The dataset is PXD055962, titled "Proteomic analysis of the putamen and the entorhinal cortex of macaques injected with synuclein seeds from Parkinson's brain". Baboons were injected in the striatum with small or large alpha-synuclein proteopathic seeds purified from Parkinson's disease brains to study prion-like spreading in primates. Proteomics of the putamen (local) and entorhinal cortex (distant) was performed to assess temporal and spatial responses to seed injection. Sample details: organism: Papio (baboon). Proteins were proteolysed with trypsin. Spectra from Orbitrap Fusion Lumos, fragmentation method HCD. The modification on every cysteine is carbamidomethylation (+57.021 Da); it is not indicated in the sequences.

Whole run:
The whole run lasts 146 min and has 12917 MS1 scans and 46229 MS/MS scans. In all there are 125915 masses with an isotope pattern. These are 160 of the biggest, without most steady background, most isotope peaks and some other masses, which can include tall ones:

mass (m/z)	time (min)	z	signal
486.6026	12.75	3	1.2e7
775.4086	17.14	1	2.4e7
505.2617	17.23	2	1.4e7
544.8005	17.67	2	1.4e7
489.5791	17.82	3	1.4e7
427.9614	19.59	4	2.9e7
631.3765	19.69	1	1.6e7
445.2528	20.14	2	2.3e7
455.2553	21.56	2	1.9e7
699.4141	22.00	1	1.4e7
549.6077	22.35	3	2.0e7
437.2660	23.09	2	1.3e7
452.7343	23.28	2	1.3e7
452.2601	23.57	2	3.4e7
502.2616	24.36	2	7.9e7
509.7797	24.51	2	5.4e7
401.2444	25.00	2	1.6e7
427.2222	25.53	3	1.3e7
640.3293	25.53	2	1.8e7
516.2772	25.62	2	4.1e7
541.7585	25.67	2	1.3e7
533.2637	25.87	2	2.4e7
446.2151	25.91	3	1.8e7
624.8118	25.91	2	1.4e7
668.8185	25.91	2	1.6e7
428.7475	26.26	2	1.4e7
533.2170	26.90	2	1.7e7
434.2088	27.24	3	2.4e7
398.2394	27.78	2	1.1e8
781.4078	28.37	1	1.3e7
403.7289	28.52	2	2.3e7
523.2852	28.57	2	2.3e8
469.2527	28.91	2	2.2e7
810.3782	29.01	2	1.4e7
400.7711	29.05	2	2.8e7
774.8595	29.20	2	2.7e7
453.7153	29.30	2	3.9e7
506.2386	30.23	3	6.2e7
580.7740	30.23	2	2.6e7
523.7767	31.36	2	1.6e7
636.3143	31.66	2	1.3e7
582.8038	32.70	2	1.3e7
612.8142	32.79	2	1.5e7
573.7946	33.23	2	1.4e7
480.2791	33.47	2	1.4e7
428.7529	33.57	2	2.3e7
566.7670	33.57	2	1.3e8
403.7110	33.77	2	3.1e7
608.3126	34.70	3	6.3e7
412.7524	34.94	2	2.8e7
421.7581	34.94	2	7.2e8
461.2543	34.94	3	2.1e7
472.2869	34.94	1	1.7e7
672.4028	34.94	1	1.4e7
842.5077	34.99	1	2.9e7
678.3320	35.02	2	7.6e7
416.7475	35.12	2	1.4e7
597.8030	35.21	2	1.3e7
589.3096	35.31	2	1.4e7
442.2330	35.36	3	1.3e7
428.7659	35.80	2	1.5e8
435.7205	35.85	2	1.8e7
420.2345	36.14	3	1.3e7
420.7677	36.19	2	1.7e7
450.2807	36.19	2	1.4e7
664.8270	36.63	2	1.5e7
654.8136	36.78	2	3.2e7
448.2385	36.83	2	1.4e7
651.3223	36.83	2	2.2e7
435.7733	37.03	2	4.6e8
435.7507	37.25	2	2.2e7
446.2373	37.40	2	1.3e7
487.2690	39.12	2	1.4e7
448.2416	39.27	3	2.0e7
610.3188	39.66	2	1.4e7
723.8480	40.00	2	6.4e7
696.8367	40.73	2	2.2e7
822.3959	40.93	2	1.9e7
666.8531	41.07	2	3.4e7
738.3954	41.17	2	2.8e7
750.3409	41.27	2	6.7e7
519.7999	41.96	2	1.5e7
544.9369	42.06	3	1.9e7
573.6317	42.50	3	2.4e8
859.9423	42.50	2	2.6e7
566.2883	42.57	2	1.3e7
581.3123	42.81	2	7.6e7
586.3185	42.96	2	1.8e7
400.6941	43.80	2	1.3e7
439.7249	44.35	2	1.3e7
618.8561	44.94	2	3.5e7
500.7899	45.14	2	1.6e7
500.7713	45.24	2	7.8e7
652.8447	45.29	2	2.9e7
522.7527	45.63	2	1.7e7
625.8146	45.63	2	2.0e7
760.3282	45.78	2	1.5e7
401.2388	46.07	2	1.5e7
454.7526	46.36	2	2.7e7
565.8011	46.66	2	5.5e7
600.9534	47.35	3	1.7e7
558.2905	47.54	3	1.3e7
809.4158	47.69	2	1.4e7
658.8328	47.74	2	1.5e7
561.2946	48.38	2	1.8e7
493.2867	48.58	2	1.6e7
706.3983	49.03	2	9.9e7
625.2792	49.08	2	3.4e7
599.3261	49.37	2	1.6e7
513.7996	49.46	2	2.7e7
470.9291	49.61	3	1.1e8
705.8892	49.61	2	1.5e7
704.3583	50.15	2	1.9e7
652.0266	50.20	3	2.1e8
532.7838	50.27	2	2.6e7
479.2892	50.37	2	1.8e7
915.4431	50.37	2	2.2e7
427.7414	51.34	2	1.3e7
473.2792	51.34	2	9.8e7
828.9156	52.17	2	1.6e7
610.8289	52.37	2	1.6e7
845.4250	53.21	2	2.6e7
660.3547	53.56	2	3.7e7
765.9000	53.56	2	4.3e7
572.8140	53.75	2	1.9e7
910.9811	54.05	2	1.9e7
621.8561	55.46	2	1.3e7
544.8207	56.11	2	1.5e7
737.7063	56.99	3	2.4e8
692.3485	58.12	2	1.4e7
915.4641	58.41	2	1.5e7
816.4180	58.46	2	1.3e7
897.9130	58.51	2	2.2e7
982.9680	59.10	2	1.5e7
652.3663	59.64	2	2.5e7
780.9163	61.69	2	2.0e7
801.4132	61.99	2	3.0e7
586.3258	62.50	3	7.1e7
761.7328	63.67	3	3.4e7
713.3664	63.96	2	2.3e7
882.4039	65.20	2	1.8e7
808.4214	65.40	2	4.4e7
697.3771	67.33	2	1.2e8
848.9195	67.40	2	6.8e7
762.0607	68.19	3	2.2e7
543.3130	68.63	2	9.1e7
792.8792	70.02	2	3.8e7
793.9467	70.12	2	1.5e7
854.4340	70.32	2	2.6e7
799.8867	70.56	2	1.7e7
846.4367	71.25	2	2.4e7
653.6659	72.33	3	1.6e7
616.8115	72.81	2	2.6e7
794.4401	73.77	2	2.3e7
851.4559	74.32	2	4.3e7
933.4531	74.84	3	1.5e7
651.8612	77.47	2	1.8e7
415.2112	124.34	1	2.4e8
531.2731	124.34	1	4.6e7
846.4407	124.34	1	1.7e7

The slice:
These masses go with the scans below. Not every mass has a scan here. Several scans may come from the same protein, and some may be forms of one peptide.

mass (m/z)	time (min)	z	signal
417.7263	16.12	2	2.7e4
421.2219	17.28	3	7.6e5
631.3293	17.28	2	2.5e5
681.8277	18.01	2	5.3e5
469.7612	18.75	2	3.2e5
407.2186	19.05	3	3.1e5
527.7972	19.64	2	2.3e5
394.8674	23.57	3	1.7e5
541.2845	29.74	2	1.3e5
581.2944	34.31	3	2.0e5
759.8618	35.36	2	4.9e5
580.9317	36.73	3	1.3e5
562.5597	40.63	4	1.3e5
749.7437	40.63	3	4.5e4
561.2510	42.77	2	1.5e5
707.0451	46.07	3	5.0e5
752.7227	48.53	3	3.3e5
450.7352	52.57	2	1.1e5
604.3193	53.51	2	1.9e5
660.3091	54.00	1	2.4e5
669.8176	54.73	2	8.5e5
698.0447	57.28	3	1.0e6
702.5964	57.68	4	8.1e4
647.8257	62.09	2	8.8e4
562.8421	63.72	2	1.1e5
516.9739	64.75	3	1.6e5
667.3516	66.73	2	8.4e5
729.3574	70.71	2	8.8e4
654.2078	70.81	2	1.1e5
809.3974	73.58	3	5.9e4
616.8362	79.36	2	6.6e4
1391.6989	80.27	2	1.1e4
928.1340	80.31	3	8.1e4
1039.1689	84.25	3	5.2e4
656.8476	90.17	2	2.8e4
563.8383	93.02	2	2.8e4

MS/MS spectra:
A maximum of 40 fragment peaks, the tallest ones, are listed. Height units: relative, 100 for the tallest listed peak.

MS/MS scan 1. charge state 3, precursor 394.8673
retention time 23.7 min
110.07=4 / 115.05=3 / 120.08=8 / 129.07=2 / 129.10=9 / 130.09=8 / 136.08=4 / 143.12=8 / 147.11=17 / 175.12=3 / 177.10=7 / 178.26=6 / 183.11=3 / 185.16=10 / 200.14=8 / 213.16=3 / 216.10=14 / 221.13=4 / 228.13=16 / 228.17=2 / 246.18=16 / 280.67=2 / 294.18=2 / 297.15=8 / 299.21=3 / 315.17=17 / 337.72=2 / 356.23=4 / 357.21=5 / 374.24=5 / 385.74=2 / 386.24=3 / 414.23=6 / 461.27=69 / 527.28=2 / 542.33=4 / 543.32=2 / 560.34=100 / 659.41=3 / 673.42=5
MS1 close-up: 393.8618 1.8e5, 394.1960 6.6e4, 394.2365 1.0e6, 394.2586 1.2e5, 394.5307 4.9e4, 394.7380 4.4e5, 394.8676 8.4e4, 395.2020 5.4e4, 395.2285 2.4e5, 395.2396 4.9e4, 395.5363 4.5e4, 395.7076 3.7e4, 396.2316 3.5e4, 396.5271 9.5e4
Matched peaks:
- y(1), 147.11
- y(5), 527.28
- y(1)-H2O, 129.10
- y(1)-NH3, 130.09
- a(2), 177.10
- immonium H, 110.07
- immonium F, 120.08
ID: GFGGVTHGPPEK
Probability: 60%

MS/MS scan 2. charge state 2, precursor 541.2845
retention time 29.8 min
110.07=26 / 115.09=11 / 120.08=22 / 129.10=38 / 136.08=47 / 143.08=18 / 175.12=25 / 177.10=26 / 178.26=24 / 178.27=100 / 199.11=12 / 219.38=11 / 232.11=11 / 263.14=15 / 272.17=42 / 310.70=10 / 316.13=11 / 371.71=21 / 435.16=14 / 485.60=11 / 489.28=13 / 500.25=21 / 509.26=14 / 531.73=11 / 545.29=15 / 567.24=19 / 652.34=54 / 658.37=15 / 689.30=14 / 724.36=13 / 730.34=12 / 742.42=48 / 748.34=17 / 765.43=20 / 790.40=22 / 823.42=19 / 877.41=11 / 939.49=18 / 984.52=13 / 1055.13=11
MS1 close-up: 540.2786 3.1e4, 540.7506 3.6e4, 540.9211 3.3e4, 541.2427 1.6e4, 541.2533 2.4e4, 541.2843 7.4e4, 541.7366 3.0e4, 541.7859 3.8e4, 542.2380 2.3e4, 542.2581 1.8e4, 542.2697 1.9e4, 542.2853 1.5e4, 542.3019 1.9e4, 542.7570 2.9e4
Matched peaks:
- y(1), 175.12
- y(4), 489.28
- y(5), 652.34
- y(6), 765.43
- y(8), 939.49
- b(2), 143.08
- a(2), 115.09
- immonium Y, 136.08
ID: AASSIYINSR
Probability: 99%

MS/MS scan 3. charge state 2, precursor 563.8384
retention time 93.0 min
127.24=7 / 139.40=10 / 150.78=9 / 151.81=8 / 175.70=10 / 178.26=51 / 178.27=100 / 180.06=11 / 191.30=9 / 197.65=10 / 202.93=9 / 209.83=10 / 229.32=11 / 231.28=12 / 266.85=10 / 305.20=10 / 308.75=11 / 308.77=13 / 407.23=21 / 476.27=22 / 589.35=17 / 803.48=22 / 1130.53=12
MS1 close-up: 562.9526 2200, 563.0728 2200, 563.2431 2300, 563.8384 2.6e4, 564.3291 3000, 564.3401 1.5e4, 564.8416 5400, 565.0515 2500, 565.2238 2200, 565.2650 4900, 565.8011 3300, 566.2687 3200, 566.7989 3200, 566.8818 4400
Matched peaks:
- y(4), 476.27
- y(5), 589.35
- y(7), 803.48
- b(4)-H2O, 407.23
ID: (-17.03)-QVITLLSELK
Probability: 90%

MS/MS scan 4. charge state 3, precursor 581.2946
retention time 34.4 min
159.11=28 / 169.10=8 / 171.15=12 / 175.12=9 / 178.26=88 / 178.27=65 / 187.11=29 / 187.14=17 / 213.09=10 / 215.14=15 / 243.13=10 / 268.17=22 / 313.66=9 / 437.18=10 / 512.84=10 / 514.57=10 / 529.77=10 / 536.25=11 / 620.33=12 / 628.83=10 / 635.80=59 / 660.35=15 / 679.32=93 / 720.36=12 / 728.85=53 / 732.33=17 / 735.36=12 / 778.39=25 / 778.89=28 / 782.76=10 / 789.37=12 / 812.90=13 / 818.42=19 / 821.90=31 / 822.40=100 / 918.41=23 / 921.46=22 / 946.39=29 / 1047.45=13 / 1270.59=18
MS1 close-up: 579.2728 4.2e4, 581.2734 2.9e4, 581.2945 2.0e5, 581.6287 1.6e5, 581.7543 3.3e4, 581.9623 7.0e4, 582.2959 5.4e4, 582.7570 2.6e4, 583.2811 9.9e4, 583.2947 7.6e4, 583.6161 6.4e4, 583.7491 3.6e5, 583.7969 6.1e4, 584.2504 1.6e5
Matched peaks:
- y(1), 175.12
- y(6), 620.33
- y(7), 735.36
- y(8), 822.40
- y(9), 921.46
- y(10)(2+), 529.77
- y(12), 1270.59
- y(12)(2+), 635.80
- y(13)(2+), 679.32
- y(14)(2+), 728.85
- y(15)(2+), 778.39
- y(16)(2+), 821.90
- b(2), 187.11
- y(16)-H2O(2+), 812.90
- b(2)-H2O, 169.10
- b(3)-H2O, 268.17
- a(2), 159.11
- internal-PD, 213.09
- internal-SPDH, 437.18
- internal-PDHVS, 536.25
- y(15)(2+) iso1, 778.89
ID: VSVVSPDHVSDSTVSAR
Probability: 99%

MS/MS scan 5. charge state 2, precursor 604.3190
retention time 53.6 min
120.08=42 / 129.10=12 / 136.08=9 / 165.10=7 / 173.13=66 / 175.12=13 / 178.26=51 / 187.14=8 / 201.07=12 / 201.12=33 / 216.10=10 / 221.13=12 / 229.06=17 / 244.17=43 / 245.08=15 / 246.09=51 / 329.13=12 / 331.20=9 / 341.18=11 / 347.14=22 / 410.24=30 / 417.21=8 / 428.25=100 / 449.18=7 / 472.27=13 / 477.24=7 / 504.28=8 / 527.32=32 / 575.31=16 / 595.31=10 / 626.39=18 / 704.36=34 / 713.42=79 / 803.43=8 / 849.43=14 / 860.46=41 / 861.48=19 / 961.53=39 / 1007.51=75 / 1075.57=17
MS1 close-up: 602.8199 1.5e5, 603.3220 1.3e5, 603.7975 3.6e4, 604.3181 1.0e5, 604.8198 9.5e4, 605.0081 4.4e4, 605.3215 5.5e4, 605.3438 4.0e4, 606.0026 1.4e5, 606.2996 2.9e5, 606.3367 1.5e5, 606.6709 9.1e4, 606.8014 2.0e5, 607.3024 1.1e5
Matched peaks:
- y(1), 175.12
- y(5), 575.31
- y(7), 803.43
- y(9), 1007.51
- b(2), 201.12
- b(5), 504.28
- b(7), 704.36
- a(2), 173.13
- prec-H2O(2+), 595.31
- immonium F, 120.08
ID: TVFGVEADLTR
Probability: 99%

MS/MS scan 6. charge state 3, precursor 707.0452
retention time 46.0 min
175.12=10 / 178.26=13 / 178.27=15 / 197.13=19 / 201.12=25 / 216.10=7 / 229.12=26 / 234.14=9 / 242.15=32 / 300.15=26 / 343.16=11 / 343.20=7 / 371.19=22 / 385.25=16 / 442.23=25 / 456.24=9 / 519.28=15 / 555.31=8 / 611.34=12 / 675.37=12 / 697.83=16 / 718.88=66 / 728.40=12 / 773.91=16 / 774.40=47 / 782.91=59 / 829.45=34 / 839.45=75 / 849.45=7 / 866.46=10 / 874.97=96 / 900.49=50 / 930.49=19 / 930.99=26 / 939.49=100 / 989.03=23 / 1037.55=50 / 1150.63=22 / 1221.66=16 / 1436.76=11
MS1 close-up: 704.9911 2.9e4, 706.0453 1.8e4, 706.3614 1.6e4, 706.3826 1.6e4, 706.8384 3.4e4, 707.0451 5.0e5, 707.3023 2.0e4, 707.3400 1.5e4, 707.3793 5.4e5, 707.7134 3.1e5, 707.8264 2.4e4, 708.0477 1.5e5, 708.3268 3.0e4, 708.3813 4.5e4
Matched peaks:
- y(1), 175.12
- y(3), 385.25
- y(6), 728.40
- y(7), 829.45
- y(8), 900.49
- y(9), 1037.55
- y(9)(2+), 519.28
- y(10), 1150.63
- y(11), 1221.66
- y(11)(2+), 611.34
- y(12)(2+), 675.37
- y(13), 1436.76
- y(13)(2+), 718.88
- y(14)(2+), 782.91
- y(15)(2+), 839.45
- y(16)(2+), 874.97
- y(17)(2+), 939.49
- y(18)(2+), 989.03
- b(3), 242.15
- b(4), 371.19
- b(5), 442.23
- b(6), 555.31
- y(14)-H2O(2+), 773.91
- y(14)-NH3(2+), 774.40
- y(16)-NH3(2+), 866.46
- y(17)-H2O(2+), 930.49
- y(17)-NH3(2+), 930.99
- a(4), 343.20
- internal-VE-CO, 201.12
- internal-QS, 216.10
- internal-VE, 229.12
- internal-AVE, 300.15
ID: AAVEALQSQALHATSQQPLR
Probability: 99%

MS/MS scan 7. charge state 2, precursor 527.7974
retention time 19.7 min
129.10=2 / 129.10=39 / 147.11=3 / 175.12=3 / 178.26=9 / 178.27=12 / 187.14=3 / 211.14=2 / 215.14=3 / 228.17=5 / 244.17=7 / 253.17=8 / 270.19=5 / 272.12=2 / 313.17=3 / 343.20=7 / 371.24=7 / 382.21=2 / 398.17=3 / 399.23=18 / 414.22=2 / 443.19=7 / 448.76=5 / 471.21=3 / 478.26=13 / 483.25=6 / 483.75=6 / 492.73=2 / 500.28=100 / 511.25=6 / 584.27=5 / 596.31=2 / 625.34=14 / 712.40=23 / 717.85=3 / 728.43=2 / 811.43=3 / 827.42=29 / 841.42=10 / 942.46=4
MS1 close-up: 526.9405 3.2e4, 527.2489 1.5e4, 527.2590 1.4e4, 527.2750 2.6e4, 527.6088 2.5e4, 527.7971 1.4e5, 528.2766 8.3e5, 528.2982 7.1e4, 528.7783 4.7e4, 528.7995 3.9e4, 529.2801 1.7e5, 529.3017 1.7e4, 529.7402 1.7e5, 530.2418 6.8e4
Matched peaks:
- y(1), 147.11
- y(2), 244.17
- y(7), 712.40
- y(8), 827.42
- y(8)(2+), 414.22
- y(9)(2+), 478.26
- b(2), 228.17
- b(3), 343.20
- b(8), 811.43
- y(1)-H2O, 129.10
- b(2)-NH3, 211.14
ID: VKDPNSGLPK
Probability: 99%

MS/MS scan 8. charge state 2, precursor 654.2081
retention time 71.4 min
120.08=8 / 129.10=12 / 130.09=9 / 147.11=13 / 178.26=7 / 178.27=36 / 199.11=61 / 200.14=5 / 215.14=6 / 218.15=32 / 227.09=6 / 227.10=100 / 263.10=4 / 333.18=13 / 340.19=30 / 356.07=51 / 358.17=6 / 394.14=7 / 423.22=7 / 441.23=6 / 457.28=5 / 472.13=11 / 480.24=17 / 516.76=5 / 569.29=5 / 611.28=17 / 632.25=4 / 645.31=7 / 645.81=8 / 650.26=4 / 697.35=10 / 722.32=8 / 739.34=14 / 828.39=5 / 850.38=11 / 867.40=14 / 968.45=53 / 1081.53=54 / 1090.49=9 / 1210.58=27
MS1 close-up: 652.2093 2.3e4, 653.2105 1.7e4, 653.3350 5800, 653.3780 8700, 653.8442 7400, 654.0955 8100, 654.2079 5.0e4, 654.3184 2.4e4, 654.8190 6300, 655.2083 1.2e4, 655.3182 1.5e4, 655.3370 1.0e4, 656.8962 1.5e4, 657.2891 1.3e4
Matched peaks: nothing assigned
ID: unknown

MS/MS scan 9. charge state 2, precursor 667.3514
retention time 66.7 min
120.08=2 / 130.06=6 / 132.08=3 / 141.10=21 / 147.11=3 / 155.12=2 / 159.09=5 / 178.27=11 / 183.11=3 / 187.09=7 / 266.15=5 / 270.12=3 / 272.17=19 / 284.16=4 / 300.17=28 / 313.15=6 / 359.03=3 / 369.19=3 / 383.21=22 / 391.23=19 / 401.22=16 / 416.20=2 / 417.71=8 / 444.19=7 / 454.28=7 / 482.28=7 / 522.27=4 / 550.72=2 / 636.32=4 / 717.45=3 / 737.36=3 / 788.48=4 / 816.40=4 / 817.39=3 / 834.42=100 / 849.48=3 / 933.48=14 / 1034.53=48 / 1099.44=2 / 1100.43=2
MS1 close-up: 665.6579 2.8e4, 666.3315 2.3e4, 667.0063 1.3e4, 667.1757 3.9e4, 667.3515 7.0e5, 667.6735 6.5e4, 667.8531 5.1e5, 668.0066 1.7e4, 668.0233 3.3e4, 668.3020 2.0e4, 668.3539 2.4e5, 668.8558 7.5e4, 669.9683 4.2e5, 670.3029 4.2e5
Matched peaks:
- y(1), 147.11
- y(3), 391.23
- y(4), 522.27
- y(5), 636.32
- y(6), 737.36
- y(7), 834.42
- y(7)(2+), 417.71
- y(8), 933.48
- y(9), 1034.53
- b(2), 300.17
- b(3), 401.22
- y(7)-H2O, 816.40
- y(7)-NH3, 817.39
- b(3)-H2O, 383.21
- b(4)-H2O, 482.28
- a(2), 272.17
- internal-PTN, 313.15
- internal-PTNM, 444.19
- immonium F, 120.08
- immonium W, 159.09
ID: LWTVPTNMPFK
Probability: 99%

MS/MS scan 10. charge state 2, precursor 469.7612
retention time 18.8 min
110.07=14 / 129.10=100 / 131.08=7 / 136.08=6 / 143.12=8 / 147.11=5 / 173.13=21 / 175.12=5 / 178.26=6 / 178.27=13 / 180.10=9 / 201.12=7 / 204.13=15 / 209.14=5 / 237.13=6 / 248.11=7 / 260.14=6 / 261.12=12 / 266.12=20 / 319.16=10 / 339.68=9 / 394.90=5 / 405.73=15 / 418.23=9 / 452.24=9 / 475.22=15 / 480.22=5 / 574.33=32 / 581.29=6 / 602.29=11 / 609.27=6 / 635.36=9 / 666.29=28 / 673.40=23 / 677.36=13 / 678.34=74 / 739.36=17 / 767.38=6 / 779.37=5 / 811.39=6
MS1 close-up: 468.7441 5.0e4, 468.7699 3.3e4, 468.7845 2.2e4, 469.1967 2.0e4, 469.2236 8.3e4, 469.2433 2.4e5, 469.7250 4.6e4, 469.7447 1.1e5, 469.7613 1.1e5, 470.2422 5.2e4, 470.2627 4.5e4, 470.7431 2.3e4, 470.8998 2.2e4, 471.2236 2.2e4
Matched peaks:
- y(1), 175.12
- y(5), 574.33
- y(6), 673.40
- y(7)(2+), 405.73
- b(3), 266.12
- b(3)-H2O, 248.11
- immonium H, 110.07
ID: GAHVTINAR
Probability: 99%

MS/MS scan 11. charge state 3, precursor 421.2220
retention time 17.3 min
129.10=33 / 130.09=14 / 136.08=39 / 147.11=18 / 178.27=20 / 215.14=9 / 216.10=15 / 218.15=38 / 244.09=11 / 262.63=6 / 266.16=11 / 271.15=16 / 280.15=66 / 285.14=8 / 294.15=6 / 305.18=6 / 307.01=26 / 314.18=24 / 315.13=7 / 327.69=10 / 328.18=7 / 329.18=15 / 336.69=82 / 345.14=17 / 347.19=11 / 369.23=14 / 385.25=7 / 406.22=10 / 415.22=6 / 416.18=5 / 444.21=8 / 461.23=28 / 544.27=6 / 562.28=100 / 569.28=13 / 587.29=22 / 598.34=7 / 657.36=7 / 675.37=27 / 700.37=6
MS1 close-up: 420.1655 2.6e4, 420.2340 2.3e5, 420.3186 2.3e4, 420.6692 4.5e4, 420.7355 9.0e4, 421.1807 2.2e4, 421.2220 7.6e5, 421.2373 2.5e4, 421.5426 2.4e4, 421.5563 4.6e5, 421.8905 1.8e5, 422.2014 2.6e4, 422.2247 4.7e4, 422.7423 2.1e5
Matched peaks:
- y(1), 147.11
- y(2), 218.15
- y(3), 347.19
- y(4), 461.23
- y(5), 562.28
- y(6), 675.37
- b(2), 266.16
- b(5), 587.29
- b(5)(2+), 294.15
- b(6), 700.37
- y(1)-H2O, 129.10
- y(1)-NH3, 130.09
- y(3)-H2O, 329.18
- y(4)-NH3, 444.21
- y(5)-H2O, 544.27
- y(6)-H2O, 657.36
- b(4)-H2O, 406.22
- b(5)-H2O, 569.28
- b(5)-H2O(2+), 285.14
- prec-H2O(3+), 415.22
- internal-LT, 215.14
- internal-TN, 216.10
- internal-NE, 244.09
- internal-NEA, 315.13
- internal-TNE, 345.14
- internal-TNEA, 416.18
- immonium Y, 136.08
ID: HKGTYLTNEAK
Probability: 99%

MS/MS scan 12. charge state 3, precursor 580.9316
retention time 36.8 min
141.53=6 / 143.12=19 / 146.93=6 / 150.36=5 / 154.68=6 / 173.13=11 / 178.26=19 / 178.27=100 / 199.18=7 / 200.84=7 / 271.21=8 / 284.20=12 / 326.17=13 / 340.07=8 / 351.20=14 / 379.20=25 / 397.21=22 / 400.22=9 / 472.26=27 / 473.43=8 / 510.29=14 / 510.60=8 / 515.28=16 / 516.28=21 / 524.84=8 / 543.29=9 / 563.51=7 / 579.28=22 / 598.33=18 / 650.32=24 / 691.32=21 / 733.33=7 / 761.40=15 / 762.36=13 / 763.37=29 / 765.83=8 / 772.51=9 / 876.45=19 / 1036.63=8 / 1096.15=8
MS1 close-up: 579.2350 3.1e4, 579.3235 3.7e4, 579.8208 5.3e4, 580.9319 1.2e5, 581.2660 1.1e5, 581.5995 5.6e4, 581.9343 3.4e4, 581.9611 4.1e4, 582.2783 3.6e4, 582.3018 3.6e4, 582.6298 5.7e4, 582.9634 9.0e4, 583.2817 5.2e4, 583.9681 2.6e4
Matched peaks:
- y(5), 598.33
- y(6), 761.40
- y(12)(2+), 765.83
- b(6), 733.33
ID: LPCTFNSCYTVNHK
Probability: 90%

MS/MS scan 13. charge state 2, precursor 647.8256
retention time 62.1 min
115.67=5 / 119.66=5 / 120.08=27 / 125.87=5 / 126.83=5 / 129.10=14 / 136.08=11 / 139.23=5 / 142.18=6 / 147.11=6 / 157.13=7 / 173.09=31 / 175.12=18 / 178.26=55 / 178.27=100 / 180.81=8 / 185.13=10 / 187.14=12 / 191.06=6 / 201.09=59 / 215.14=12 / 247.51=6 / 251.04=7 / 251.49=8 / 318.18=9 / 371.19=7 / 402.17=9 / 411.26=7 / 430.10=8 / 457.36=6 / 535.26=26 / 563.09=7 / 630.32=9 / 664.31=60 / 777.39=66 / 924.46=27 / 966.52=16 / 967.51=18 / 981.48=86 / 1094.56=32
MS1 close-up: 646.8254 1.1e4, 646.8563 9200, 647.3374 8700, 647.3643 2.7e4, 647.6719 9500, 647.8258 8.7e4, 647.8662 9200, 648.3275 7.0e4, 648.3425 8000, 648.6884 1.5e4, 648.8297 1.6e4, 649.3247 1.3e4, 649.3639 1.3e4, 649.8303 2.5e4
Matched peaks:
- y(1), 175.12
- y(4), 535.26
- y(5), 664.31
- y(6), 777.39
- y(7), 924.46
- y(8), 981.48
- y(9), 1094.56
- b(2), 201.09
- b(4), 371.19
- a(2), 173.09
- internal-LGF, 318.18
- immonium F, 120.08
ID: AELGFLESCLR
Probability: 99%

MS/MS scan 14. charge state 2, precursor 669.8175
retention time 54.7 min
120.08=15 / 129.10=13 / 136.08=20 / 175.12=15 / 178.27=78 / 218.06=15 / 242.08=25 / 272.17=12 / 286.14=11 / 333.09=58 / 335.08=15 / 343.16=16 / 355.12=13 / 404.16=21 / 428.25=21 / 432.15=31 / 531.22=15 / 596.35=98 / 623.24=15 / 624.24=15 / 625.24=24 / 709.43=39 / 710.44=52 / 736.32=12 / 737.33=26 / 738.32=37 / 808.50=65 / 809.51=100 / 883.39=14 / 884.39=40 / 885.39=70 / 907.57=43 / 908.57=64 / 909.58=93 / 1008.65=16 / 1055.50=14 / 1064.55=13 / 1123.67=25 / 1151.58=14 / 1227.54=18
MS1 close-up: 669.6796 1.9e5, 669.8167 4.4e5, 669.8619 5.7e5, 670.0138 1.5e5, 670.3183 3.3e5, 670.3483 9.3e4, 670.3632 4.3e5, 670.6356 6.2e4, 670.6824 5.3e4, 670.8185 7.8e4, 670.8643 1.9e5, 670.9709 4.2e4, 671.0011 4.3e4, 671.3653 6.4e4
Matched peaks:
- y(1), 175.12
- y(4), 623.24
- y(5), 736.32
- y(6), 883.39
- b(3), 286.14
- b(4), 343.16
- immonium F, 120.08
ID: LGDGLFLQCCR
Probability: 90%

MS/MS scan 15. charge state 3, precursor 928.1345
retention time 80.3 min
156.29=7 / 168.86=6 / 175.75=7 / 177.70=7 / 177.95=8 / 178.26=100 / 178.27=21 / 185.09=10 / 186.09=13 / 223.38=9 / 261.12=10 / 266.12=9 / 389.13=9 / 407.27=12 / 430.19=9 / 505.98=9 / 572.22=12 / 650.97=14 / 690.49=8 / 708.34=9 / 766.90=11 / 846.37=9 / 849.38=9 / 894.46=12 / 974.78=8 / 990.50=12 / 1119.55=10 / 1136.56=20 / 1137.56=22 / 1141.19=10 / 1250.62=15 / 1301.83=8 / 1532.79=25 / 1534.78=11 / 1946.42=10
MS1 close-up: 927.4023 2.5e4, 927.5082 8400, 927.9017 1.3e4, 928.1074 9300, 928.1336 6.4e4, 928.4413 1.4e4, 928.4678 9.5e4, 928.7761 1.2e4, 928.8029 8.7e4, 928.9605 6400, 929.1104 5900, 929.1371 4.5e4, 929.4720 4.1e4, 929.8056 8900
Matched peaks:
- y(3), 407.27
- y(7), 894.46
- y(9), 1136.56
- y(13), 1532.79
- y(13)(2+), 766.90
- b(2), 186.09
- y(9) iso1, 1137.56
ID: GQLTTDQVFPYPSVLNQEQTEFLK
Probability: 90%

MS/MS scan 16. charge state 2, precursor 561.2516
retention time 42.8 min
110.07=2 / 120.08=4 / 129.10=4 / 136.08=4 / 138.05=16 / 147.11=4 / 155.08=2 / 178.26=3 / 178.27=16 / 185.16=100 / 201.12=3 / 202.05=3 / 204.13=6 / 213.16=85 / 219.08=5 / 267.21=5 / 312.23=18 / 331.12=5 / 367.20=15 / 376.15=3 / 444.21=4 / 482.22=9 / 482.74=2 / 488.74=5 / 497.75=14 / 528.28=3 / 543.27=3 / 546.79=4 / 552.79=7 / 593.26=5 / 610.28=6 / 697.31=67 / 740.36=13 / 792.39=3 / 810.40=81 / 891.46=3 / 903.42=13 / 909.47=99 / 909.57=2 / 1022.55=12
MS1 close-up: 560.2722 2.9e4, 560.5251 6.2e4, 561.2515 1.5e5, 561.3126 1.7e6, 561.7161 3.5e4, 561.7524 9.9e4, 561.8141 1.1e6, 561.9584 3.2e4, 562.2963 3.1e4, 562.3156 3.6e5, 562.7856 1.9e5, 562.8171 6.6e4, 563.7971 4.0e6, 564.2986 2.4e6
Matched peaks:
- y(1), 147.11
- y(4), 528.28
- y(6), 740.36
- y(7), 903.42
- b(2), 219.08
- y(1)-H2O, 129.10
- y(2)-NH3, 201.12
- b(2)-CH4SO, 155.08
- immonium F, 120.08
- immonium Y, 136.08
ID: AM(+15.99)YPDYFAK
Probability: 90%
Likely also present: VLVLSQDYGK, charge 2, m/z 561.31; its peaks: y(2) 204.13, b(2) 213.16, b(3) 312.23, y(3) 367.20, y(4) 482.22, y(5) 610.28, y(6) 697.31, y(7) 810.40, y(8) 909.47, y(9) 1022.55

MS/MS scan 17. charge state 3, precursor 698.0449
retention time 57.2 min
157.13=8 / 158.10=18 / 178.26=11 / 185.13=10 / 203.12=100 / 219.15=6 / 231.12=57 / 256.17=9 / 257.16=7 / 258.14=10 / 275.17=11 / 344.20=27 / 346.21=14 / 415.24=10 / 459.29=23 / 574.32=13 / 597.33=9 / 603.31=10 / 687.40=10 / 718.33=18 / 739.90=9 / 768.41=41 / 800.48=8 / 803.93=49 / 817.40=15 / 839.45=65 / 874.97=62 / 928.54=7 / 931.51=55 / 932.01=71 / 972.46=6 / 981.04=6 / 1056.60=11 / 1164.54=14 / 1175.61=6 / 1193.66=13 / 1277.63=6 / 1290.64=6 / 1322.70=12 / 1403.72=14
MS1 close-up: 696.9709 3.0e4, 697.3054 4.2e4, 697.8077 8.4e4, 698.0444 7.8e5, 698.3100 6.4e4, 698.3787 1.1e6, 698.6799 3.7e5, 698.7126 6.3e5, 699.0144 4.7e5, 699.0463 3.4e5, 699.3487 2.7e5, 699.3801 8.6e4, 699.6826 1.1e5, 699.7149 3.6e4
Matched peaks:
- y(2), 275.17
- y(3), 346.21
- y(4), 459.29
- y(5), 574.32
- y(6), 687.40
- y(7), 800.48
- y(8), 928.54
- y(9), 1056.60
- y(10), 1193.66
- y(10)(2+), 597.33
- y(11), 1322.70
- y(13)(2+), 739.90
- y(14)(2+), 768.41
- y(15)(2+), 803.93
- y(16)(2+), 839.45
- y(17)(2+), 874.97
- y(18)(2+), 931.51
- y(19)(2+), 981.04
- b(2), 231.12
- b(3), 344.20
- b(4), 415.24
- y(2)-H2O, 257.16
- y(2)-NH3, 258.14
- a(2), 203.12
- internal-LA-CO, 157.13
- internal-LA, 185.13
- internal-LAA, 256.17
- y(18)(2+) iso1, 932.01
ID: MVLAAAGGVEHQQLLDLAQK
Probability: 99%

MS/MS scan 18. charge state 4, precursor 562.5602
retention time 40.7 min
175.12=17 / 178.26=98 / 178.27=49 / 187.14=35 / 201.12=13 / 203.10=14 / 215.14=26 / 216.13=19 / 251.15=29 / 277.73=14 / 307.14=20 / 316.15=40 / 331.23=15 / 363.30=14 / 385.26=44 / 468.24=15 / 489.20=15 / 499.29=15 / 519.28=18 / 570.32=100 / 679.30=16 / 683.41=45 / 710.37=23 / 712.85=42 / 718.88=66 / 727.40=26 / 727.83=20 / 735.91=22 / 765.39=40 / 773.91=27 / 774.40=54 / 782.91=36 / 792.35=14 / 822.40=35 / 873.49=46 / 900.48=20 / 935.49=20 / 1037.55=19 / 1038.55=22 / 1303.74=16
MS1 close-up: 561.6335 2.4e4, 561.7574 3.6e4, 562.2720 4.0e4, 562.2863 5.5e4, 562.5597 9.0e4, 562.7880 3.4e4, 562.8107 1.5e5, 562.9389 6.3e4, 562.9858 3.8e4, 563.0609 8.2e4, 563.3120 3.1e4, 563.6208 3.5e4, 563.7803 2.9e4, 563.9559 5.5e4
Compared with scan 6, this peptide measures about 128.10 Da heavier. Shared peaks include scan 6's y(1), y(3), y(8), y(9), y(9)(2+), y(13)(2+) and y(14)(2+). Shifted by that mass: that scan's b(4) to 499.29 (b(5) here), b(5) to 570.32 (b(6) here), b(6) to 683.41 (b(7) here).
Matched peaks:
- y(1), 175.12
- y(3), 385.26
- y(8), 900.48
- y(9), 1037.55
- y(9)(2+), 519.28
- y(13)(2+), 718.88
- y(14)(2+), 782.91
- b(5), 499.29
- b(6), 570.32
- b(7), 683.41
- y(13)-NH3(2+), 710.37
- y(14)-H2O(2+), 773.91
- y(14)-NH3(2+), 774.40
- y(9) iso1, 1038.55
ID: KAAVEALQSQALHATSQQPLR
Probability: 90%

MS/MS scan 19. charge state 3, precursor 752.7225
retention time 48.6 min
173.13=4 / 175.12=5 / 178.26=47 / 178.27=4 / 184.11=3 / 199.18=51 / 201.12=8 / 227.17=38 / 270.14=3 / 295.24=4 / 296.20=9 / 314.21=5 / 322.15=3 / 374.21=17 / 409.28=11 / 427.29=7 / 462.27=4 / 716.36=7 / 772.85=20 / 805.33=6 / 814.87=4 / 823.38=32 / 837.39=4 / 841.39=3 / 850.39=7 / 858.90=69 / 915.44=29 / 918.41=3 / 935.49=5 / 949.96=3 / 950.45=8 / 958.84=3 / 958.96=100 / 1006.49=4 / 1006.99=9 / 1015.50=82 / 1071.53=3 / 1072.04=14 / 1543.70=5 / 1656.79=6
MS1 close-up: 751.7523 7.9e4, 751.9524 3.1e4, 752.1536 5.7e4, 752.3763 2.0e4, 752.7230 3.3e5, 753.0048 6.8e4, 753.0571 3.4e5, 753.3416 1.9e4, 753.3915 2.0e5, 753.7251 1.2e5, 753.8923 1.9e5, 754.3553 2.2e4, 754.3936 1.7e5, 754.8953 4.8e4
Matched peaks:
- y(1), 175.12
- y(3), 374.21
- y(6), 716.36
- y(14)(2+), 772.85
- y(15)(2+), 823.38
- y(16)(2+), 858.90
- y(17)(2+), 915.44
- y(18)(2+), 958.96
- y(19)(2+), 1015.50
- y(20)(2+), 1072.04
- b(2), 227.17
- b(4), 427.29
- y(15)-NH3(2+), 814.87
- y(16)-NH3(2+), 850.39
- y(18)-H2O(2+), 949.96
- y(18)-NH3(2+), 950.45
- y(19)-H2O(2+), 1006.49
- y(19)-NH3(2+), 1006.99
- b(4)-H2O, 409.28
- a(2), 199.18
- internal-IS-CO, 173.13
- internal-IS, 201.12
- internal-LIS-H2O, 296.20
- internal-LIS, 314.21
ID: ILISLATGNREEGGENLDQAR
Probability: 99%

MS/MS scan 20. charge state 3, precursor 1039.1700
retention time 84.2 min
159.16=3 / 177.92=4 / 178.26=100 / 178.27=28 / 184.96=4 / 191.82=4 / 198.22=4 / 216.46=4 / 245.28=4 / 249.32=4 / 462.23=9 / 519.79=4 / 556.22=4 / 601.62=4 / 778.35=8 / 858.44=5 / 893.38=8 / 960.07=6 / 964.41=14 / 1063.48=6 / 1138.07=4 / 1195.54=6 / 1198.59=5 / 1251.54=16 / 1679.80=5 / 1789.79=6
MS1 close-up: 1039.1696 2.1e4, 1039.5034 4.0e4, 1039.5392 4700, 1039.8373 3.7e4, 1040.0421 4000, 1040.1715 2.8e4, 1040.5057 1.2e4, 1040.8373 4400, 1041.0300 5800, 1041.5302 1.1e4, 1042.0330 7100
Matched peaks:
- y(4), 462.23
- y(7), 778.35
- y(8), 893.38
- y(9), 964.41
- y(10), 1063.48
- y(12), 1251.54
- b(8), 858.44
ID: WLPAAATFPVQDPASGAALGMVADCGVSEAR
Probability: 60%

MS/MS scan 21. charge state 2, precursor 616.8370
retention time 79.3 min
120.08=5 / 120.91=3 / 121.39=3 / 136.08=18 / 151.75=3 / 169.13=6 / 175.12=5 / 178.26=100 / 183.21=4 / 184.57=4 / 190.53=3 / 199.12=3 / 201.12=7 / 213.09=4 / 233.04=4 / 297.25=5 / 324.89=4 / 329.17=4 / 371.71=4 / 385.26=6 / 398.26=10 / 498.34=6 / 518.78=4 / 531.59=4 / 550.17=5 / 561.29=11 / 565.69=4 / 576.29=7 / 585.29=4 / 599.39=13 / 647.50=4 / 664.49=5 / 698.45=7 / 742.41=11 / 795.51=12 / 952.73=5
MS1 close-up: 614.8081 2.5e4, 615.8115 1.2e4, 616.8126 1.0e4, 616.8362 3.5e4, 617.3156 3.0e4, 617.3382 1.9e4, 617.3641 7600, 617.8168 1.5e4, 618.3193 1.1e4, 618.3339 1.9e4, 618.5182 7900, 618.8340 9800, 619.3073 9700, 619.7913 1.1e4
Matched peaks:
- y(1), 175.12
- y(3), 385.26
- y(4), 498.34
- y(5), 599.39
- y(6), 698.45
- y(7), 795.51
- y(7)(2+), 398.26
- immonium Y, 136.08
ID: (-17.03)-QYYPVTIPLR
Probability: 99%

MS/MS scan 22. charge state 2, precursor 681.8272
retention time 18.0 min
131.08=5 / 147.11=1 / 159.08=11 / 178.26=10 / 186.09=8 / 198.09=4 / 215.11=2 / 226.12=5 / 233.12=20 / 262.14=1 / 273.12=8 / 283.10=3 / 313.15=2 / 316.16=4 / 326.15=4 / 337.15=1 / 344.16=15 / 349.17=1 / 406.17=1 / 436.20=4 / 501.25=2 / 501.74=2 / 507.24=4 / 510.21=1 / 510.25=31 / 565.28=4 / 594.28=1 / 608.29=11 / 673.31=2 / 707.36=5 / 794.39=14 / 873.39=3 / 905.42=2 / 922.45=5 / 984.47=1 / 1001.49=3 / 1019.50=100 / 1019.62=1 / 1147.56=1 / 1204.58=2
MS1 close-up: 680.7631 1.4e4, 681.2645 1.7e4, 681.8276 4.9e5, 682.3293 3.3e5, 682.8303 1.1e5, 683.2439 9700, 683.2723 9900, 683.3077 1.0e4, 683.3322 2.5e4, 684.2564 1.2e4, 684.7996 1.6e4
Matched peaks:
- y(1), 147.11
- y(2), 262.14
- y(3), 349.17
- y(4), 436.20
- y(5), 507.24
- y(6), 608.29
- y(7), 707.36
- y(8), 794.39
- y(9), 922.45
- y(10), 1019.50
- y(10)(2+), 510.25
- y(11), 1147.56
- y(12), 1204.58
- b(2), 159.08
- b(4), 344.16
- y(9)-NH3, 905.42
- y(10)-H2O, 1001.49
- y(10)-H2O(2+), 501.25
- y(10)-NH3(2+), 501.74
- y(11)-H2O(2+), 565.28
- y(12)-NH3(2+), 594.28
- b(3)-H2O, 198.09
- b(4)-H2O, 326.15
- a(2), 131.08
- a(4), 316.16
- prec-NH3(2+), 673.31
- internal-GQ, 186.09
- internal-QP, 226.12
- internal-SGQ, 273.12
- internal-PQS, 313.15
ID: ASGQPQSVTASSDK
Probability: 99%

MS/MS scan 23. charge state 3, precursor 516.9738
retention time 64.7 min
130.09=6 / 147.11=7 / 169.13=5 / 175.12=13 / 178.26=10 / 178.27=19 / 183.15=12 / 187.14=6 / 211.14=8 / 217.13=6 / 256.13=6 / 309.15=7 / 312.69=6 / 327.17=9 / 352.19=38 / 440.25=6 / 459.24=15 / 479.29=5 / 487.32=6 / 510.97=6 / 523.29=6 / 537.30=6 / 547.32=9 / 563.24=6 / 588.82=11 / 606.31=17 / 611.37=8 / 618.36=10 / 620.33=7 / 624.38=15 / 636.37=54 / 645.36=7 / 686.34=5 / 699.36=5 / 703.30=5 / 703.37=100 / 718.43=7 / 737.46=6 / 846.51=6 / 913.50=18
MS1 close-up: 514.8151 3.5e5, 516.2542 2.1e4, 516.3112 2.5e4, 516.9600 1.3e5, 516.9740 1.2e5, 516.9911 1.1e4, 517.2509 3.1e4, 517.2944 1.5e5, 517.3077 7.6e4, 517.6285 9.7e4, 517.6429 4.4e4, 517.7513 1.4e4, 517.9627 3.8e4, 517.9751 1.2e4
Matched peaks:
- y(1), 147.11
- y(3)(2+), 187.14
- y(4), 487.32
- y(5), 624.38
- y(5)(2+), 312.69
- y(6), 737.46
- y(9)(2+), 547.32
- y(10)(2+), 611.37
- y(12)(2+), 718.43
- y(12)(3+), 479.29
- b(6), 699.36
- b(10)(2+), 588.82
- b(11)(2+), 645.36
- y(1)-NH3, 130.09
- b(9)-NH3(2+), 523.29
- prec-H2O(3+), 510.97
ID: (+42.01)-ATLKDQLIHNLLK
Probability: 99%

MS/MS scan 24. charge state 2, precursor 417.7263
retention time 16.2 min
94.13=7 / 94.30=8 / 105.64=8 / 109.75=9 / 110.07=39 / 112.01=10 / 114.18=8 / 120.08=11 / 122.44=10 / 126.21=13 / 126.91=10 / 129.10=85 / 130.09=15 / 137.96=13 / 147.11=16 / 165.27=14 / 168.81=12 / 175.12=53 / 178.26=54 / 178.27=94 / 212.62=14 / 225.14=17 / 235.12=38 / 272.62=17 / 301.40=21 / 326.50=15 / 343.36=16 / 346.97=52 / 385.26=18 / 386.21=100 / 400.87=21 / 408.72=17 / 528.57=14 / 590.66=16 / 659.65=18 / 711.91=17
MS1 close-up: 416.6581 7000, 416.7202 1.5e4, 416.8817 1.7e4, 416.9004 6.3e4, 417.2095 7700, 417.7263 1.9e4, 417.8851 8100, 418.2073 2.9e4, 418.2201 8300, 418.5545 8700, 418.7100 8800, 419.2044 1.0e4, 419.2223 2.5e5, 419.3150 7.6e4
Matched peaks: nothing assigned
ID: no reliable match

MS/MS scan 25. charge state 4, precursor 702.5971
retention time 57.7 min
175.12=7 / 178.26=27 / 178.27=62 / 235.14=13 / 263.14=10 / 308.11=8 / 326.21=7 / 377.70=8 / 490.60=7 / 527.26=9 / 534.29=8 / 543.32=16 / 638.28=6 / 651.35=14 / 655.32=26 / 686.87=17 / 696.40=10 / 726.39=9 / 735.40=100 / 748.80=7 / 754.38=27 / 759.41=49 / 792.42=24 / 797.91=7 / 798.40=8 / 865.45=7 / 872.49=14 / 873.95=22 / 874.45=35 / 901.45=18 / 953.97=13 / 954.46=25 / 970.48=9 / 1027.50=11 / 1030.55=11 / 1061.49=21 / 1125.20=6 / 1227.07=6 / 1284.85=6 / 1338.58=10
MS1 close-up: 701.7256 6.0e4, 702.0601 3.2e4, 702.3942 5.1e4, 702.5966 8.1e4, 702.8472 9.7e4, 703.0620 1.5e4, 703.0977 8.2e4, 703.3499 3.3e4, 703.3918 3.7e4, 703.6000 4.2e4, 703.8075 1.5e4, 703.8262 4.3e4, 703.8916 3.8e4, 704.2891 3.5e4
Matched peaks:
- y(1), 175.12
- y(9)(2+), 543.32
- y(11)(2+), 651.35
- y(12)(2+), 686.87
- y(13)(2+), 735.40
- y(13)(3+), 490.60
- y(14)(2+), 792.42
- y(15)(2+), 873.95
- y(16)(2+), 953.97
- y(17)(2+), 1027.50
- b(5), 527.26
- b(6), 655.32
- b(7), 754.38
- b(7)(2+), 377.70
- b(8), 901.45
- b(9), 1061.49
- b(11), 1338.58
- y(13)-H2O(2+), 726.39
- y(15)-NH3(2+), 865.45
- b(6)-NH3, 638.28
- internal-FC, 308.11
- y(15)(2+) iso1, 874.45
- y(16)(2+) iso1, 954.46
ID: ARPSDQVFCYNPATDTWSAVRPLR
Probability: 90%

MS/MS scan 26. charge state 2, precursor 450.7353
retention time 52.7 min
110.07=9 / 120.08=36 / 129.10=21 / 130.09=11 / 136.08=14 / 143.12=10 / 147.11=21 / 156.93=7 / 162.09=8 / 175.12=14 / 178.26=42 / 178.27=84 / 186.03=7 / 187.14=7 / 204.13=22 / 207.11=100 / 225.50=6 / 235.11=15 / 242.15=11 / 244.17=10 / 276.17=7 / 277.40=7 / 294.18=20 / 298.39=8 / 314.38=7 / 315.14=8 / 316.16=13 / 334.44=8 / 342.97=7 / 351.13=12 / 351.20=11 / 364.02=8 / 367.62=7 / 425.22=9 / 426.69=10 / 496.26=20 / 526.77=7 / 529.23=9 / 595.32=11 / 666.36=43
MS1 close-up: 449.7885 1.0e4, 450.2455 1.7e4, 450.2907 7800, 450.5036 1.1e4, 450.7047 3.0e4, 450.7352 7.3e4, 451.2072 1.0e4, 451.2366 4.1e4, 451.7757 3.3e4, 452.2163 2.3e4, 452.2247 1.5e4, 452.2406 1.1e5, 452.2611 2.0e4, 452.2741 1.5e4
Matched peaks:
- y(1), 147.11
- y(2), 294.18
- y(3), 425.22
- y(4), 496.26
- y(5), 595.32
- y(6), 666.36
- b(2), 235.11
- y(1)-H2O, 129.10
- y(1)-NH3, 130.09
- a(2), 207.11
- internal-AVA, 242.15
- immonium F, 120.08
ID: SFAVAMFK
Probability: 99%

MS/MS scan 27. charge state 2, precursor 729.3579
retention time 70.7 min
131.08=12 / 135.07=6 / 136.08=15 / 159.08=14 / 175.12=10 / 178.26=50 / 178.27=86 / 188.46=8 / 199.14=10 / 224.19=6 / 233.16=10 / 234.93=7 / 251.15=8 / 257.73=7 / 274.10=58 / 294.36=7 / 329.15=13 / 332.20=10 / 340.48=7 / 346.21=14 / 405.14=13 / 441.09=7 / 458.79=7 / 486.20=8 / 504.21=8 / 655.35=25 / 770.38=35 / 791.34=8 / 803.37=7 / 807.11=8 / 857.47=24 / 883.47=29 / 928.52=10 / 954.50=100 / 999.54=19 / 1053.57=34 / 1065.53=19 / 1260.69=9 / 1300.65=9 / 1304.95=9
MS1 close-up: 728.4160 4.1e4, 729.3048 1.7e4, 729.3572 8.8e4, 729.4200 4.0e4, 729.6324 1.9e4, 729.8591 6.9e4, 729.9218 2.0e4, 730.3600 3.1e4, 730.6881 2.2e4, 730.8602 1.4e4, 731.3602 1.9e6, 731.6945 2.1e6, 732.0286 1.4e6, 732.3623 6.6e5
Matched peaks:
- y(1), 175.12
- y(5), 655.35
- y(6), 770.38
- y(7), 883.47
- y(8), 954.50
- y(9), 1053.57
- b(2), 159.08
- b(3), 274.10
- b(4), 405.14
- b(5), 504.21
- b(5)-H2O, 486.20
- a(2), 131.08
- immonium Y, 136.08
ID: SADMVALDGFIYR
Probability: 99%

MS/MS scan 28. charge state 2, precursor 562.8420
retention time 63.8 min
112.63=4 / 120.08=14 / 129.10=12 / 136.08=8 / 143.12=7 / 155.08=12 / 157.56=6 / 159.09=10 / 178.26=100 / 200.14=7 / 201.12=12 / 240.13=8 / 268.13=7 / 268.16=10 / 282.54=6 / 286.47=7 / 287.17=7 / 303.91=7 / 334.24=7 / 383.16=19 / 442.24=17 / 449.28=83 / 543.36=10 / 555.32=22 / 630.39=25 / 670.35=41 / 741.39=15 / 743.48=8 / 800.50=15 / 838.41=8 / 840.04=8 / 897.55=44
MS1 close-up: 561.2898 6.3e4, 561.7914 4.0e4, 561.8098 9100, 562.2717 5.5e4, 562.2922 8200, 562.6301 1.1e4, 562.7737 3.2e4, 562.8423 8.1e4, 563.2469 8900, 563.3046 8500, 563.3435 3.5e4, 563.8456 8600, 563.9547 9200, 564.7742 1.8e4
Matched peaks:
- y(5), 543.36
- y(6), 630.39
- y(7), 743.48
- y(8), 800.50
- y(9), 897.55
- y(9)(2+), 449.28
- a(3), 200.14
- internal-GLP, 268.16
ID: GGLPGLSAALLR
Probability: 90%

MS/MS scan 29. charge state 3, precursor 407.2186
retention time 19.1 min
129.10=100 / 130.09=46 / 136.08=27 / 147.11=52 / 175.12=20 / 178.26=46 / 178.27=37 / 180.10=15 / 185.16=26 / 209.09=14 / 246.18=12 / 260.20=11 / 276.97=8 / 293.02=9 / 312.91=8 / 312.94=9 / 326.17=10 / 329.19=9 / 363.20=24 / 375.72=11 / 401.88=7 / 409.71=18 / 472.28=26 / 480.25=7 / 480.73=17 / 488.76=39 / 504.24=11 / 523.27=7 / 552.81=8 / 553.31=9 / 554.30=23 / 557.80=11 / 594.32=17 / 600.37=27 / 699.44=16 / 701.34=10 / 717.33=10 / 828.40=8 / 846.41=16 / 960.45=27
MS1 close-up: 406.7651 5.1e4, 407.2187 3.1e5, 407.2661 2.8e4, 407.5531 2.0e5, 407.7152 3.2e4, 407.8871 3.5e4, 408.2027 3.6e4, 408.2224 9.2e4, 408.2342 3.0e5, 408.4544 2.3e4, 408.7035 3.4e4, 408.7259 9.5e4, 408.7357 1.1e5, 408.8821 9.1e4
Matched peaks:
- y(1), 147.11
- y(2), 260.20
- y(5), 594.32
- y(8)(2+), 488.76
- y(9)(2+), 552.81
- b(7), 846.41
- b(8), 960.45
- b(8)(2+), 480.73
- y(1)-H2O, 129.10
- y(1)-NH3, 130.09
- b(7)-H2O, 828.40
- immonium Y, 136.08
- y(9)(2+) iso1, 553.31
ID: DKRPEGYNLK
Probability: 99%

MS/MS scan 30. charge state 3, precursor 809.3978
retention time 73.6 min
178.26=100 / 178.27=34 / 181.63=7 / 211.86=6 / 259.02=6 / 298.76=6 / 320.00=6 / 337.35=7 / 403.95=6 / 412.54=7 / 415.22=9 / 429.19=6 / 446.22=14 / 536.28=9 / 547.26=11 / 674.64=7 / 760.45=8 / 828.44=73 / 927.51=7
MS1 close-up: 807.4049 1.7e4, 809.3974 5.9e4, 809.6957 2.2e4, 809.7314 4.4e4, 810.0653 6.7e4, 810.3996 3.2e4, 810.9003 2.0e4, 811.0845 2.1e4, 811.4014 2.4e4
Matched peaks:
- y(3), 446.22
- y(4), 547.26
- y(7), 828.44
- y(8), 927.51
- b(5), 536.28
- y(3)-NH3, 429.19
ID: HLGDIPWTYAEDTVPALTPCR(+14.02)
Probability: 40%

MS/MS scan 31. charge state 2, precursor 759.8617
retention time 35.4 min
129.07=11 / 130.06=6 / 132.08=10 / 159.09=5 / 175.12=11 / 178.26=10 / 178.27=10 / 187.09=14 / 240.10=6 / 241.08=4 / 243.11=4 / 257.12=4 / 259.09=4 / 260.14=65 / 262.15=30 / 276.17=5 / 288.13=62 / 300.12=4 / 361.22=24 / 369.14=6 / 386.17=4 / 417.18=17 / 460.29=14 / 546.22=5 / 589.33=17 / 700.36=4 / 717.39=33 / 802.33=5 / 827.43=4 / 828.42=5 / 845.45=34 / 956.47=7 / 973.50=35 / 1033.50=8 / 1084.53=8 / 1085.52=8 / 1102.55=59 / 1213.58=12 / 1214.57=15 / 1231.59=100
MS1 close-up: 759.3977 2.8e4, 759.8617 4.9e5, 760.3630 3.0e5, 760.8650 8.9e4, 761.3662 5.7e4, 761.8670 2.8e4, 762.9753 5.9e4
Matched peaks:
- y(1), 175.12
- y(2), 262.15
- y(3), 361.22
- y(4), 460.29
- y(5), 589.33
- y(6), 717.39
- y(7), 845.45
- y(8), 973.50
- y(9), 1102.55
- y(10), 1231.59
- b(2), 288.13
- b(3), 417.18
- b(4), 546.22
- b(6), 802.33
- y(6)-NH3, 700.36
- y(7)-H2O, 827.43
- y(7)-NH3, 828.42
- y(8)-NH3, 956.47
- y(9)-H2O, 1084.53
- y(9)-NH3, 1085.52
- y(10)-H2O, 1213.58
- y(10)-NH3, 1214.57
- a(2), 260.14
- internal-EE-H2O, 241.08
- internal-QQ, 257.12
- internal-EE, 259.09
- internal-EQQ, 386.17
- immonium W, 159.09
ID: TWEEQQQEVVSR
Probability: 99%

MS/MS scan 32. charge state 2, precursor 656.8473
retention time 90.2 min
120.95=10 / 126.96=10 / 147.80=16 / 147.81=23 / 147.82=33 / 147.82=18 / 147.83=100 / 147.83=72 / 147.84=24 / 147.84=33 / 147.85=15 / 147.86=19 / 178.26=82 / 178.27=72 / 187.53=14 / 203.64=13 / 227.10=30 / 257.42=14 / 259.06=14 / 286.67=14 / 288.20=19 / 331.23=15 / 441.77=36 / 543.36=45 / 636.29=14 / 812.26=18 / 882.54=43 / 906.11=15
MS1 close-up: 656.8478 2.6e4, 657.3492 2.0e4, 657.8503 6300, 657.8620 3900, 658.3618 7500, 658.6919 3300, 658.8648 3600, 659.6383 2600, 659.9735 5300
Matched peaks:
- y(2), 288.20
- y(5), 543.36
- y(8), 882.54
- y(8)(2+), 441.77
ID: (-17.03)-QGFDPEIAALIR
Probability: 90%

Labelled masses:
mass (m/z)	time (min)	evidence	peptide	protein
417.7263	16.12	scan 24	unlabelled	-
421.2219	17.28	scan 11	HKGTYLTNEAK	CADM2
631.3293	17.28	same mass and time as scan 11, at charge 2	HKGTYLTNEAK	CADM2
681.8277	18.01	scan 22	ASGQPQSVTASSDK	ARFGAP1
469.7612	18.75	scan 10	GAHVTINAR	DBNL
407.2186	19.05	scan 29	DKRPEGYNLK	Serine/threonine-protein phosphatase 2A 55 kDa regulatory subunit B (A0A096NZ35)
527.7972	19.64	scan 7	VKDPNSGLPK	DBNL
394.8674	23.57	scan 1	GFGGVTHGPPEK (uncertain)	ACADVL, if the peptide is right
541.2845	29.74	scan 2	AASSIYINSR	CAPN5
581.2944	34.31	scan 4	VSVVSPDHVSDSTVSAR	CRACDL
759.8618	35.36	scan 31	TWEEQQQEVVSR	DBNL
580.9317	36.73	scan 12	LPCTFNSCYTVNHK	SCN2B
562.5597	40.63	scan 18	KAAVEALQSQALHATSQQPLR	SEPTIN8
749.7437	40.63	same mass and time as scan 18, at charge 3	KAAVEALQSQALHATSQQPLR	SEPTIN8
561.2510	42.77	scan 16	AM(+15.99)YPDYFAK	NDUFB9
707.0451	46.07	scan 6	AAVEALQSQALHATSQQPLR	SEPTIN8
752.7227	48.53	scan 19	ILISLATGNREEGGENLDQAR	ANXA6
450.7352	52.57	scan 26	SFAVAMFK	ACADVL
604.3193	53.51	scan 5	TVFGVEADLTR	CNDP1
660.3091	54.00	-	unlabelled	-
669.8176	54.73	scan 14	LGDGLFLQCCR	IDH3G
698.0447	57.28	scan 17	MVLAAAGGVEHQQLLDLAQK	UQCRC1
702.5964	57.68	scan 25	ARPSDQVFCYNPATDTWSAVRPLR	KBTBD11
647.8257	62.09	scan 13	AELGFLESCLR	RABGGTA
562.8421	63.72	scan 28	GGLPGLSAALLR	ALDH5A1
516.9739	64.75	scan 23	(+42.01)-ATLKDQLIHNLLK	LDHA
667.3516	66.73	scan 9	LWTVPTNMPFK	OMG
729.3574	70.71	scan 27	SADMVALDGFIYR	KBTBD11
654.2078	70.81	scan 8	unlabelled	-
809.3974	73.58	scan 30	HLGDIPWTYAEDTVPALTPCR(+14.02) (only a guess)	UQCRC1, if the peptide is right
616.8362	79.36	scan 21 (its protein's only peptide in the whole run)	(-17.03)-QYYPVTIPLR	RFTN1 (rests on one peptide)
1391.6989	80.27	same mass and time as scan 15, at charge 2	GQLTTDQVFPYPSVLNQEQTEFLK	ACADVL
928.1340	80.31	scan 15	GQLTTDQVFPYPSVLNQEQTEFLK	ACADVL
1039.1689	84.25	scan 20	WLPAAATFPVQDPASGAALGMVADCGVSEAR (uncertain)	ALDH5A1, if the peptide is right
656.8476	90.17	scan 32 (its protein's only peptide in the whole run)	(-17.03)-QGFDPEIAALIR	TMEM178B (rests on one peptide)
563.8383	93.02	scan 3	(-17.03)-QVITLLSELK	ACAA1

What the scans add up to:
- Scans 6 and 18: 2 peptides of Septin (SEPTIN8, A0A2I3MU48, Papio anubis). These scans cover residues 402-422 of its 483 residues.
- Scans 7, 10 and 31: 3 peptides of Drebrin-like protein (DBNL, A0A2I3M4Z2, Papio anubis). These scans cover residues 69-78, 110-118 and 236-247 of its 431 residues.
- Scans 15 and 26: 2 peptides of Very long-chain specific acyl-CoA dehydrogenase, mitochondrial (ACADVL, A0A096P2M9, Papio anubis). These scans cover residues 72-103 of its 655 residues. Scan 1 may belong here too.
- Scans 25 and 27: 2 peptides of Kelch repeat and BTB domain containing 11 (KBTBD11, A0A2I3MDD5, Papio anubis). These scans cover residues 376-399 and 492-504 of its 623 residues.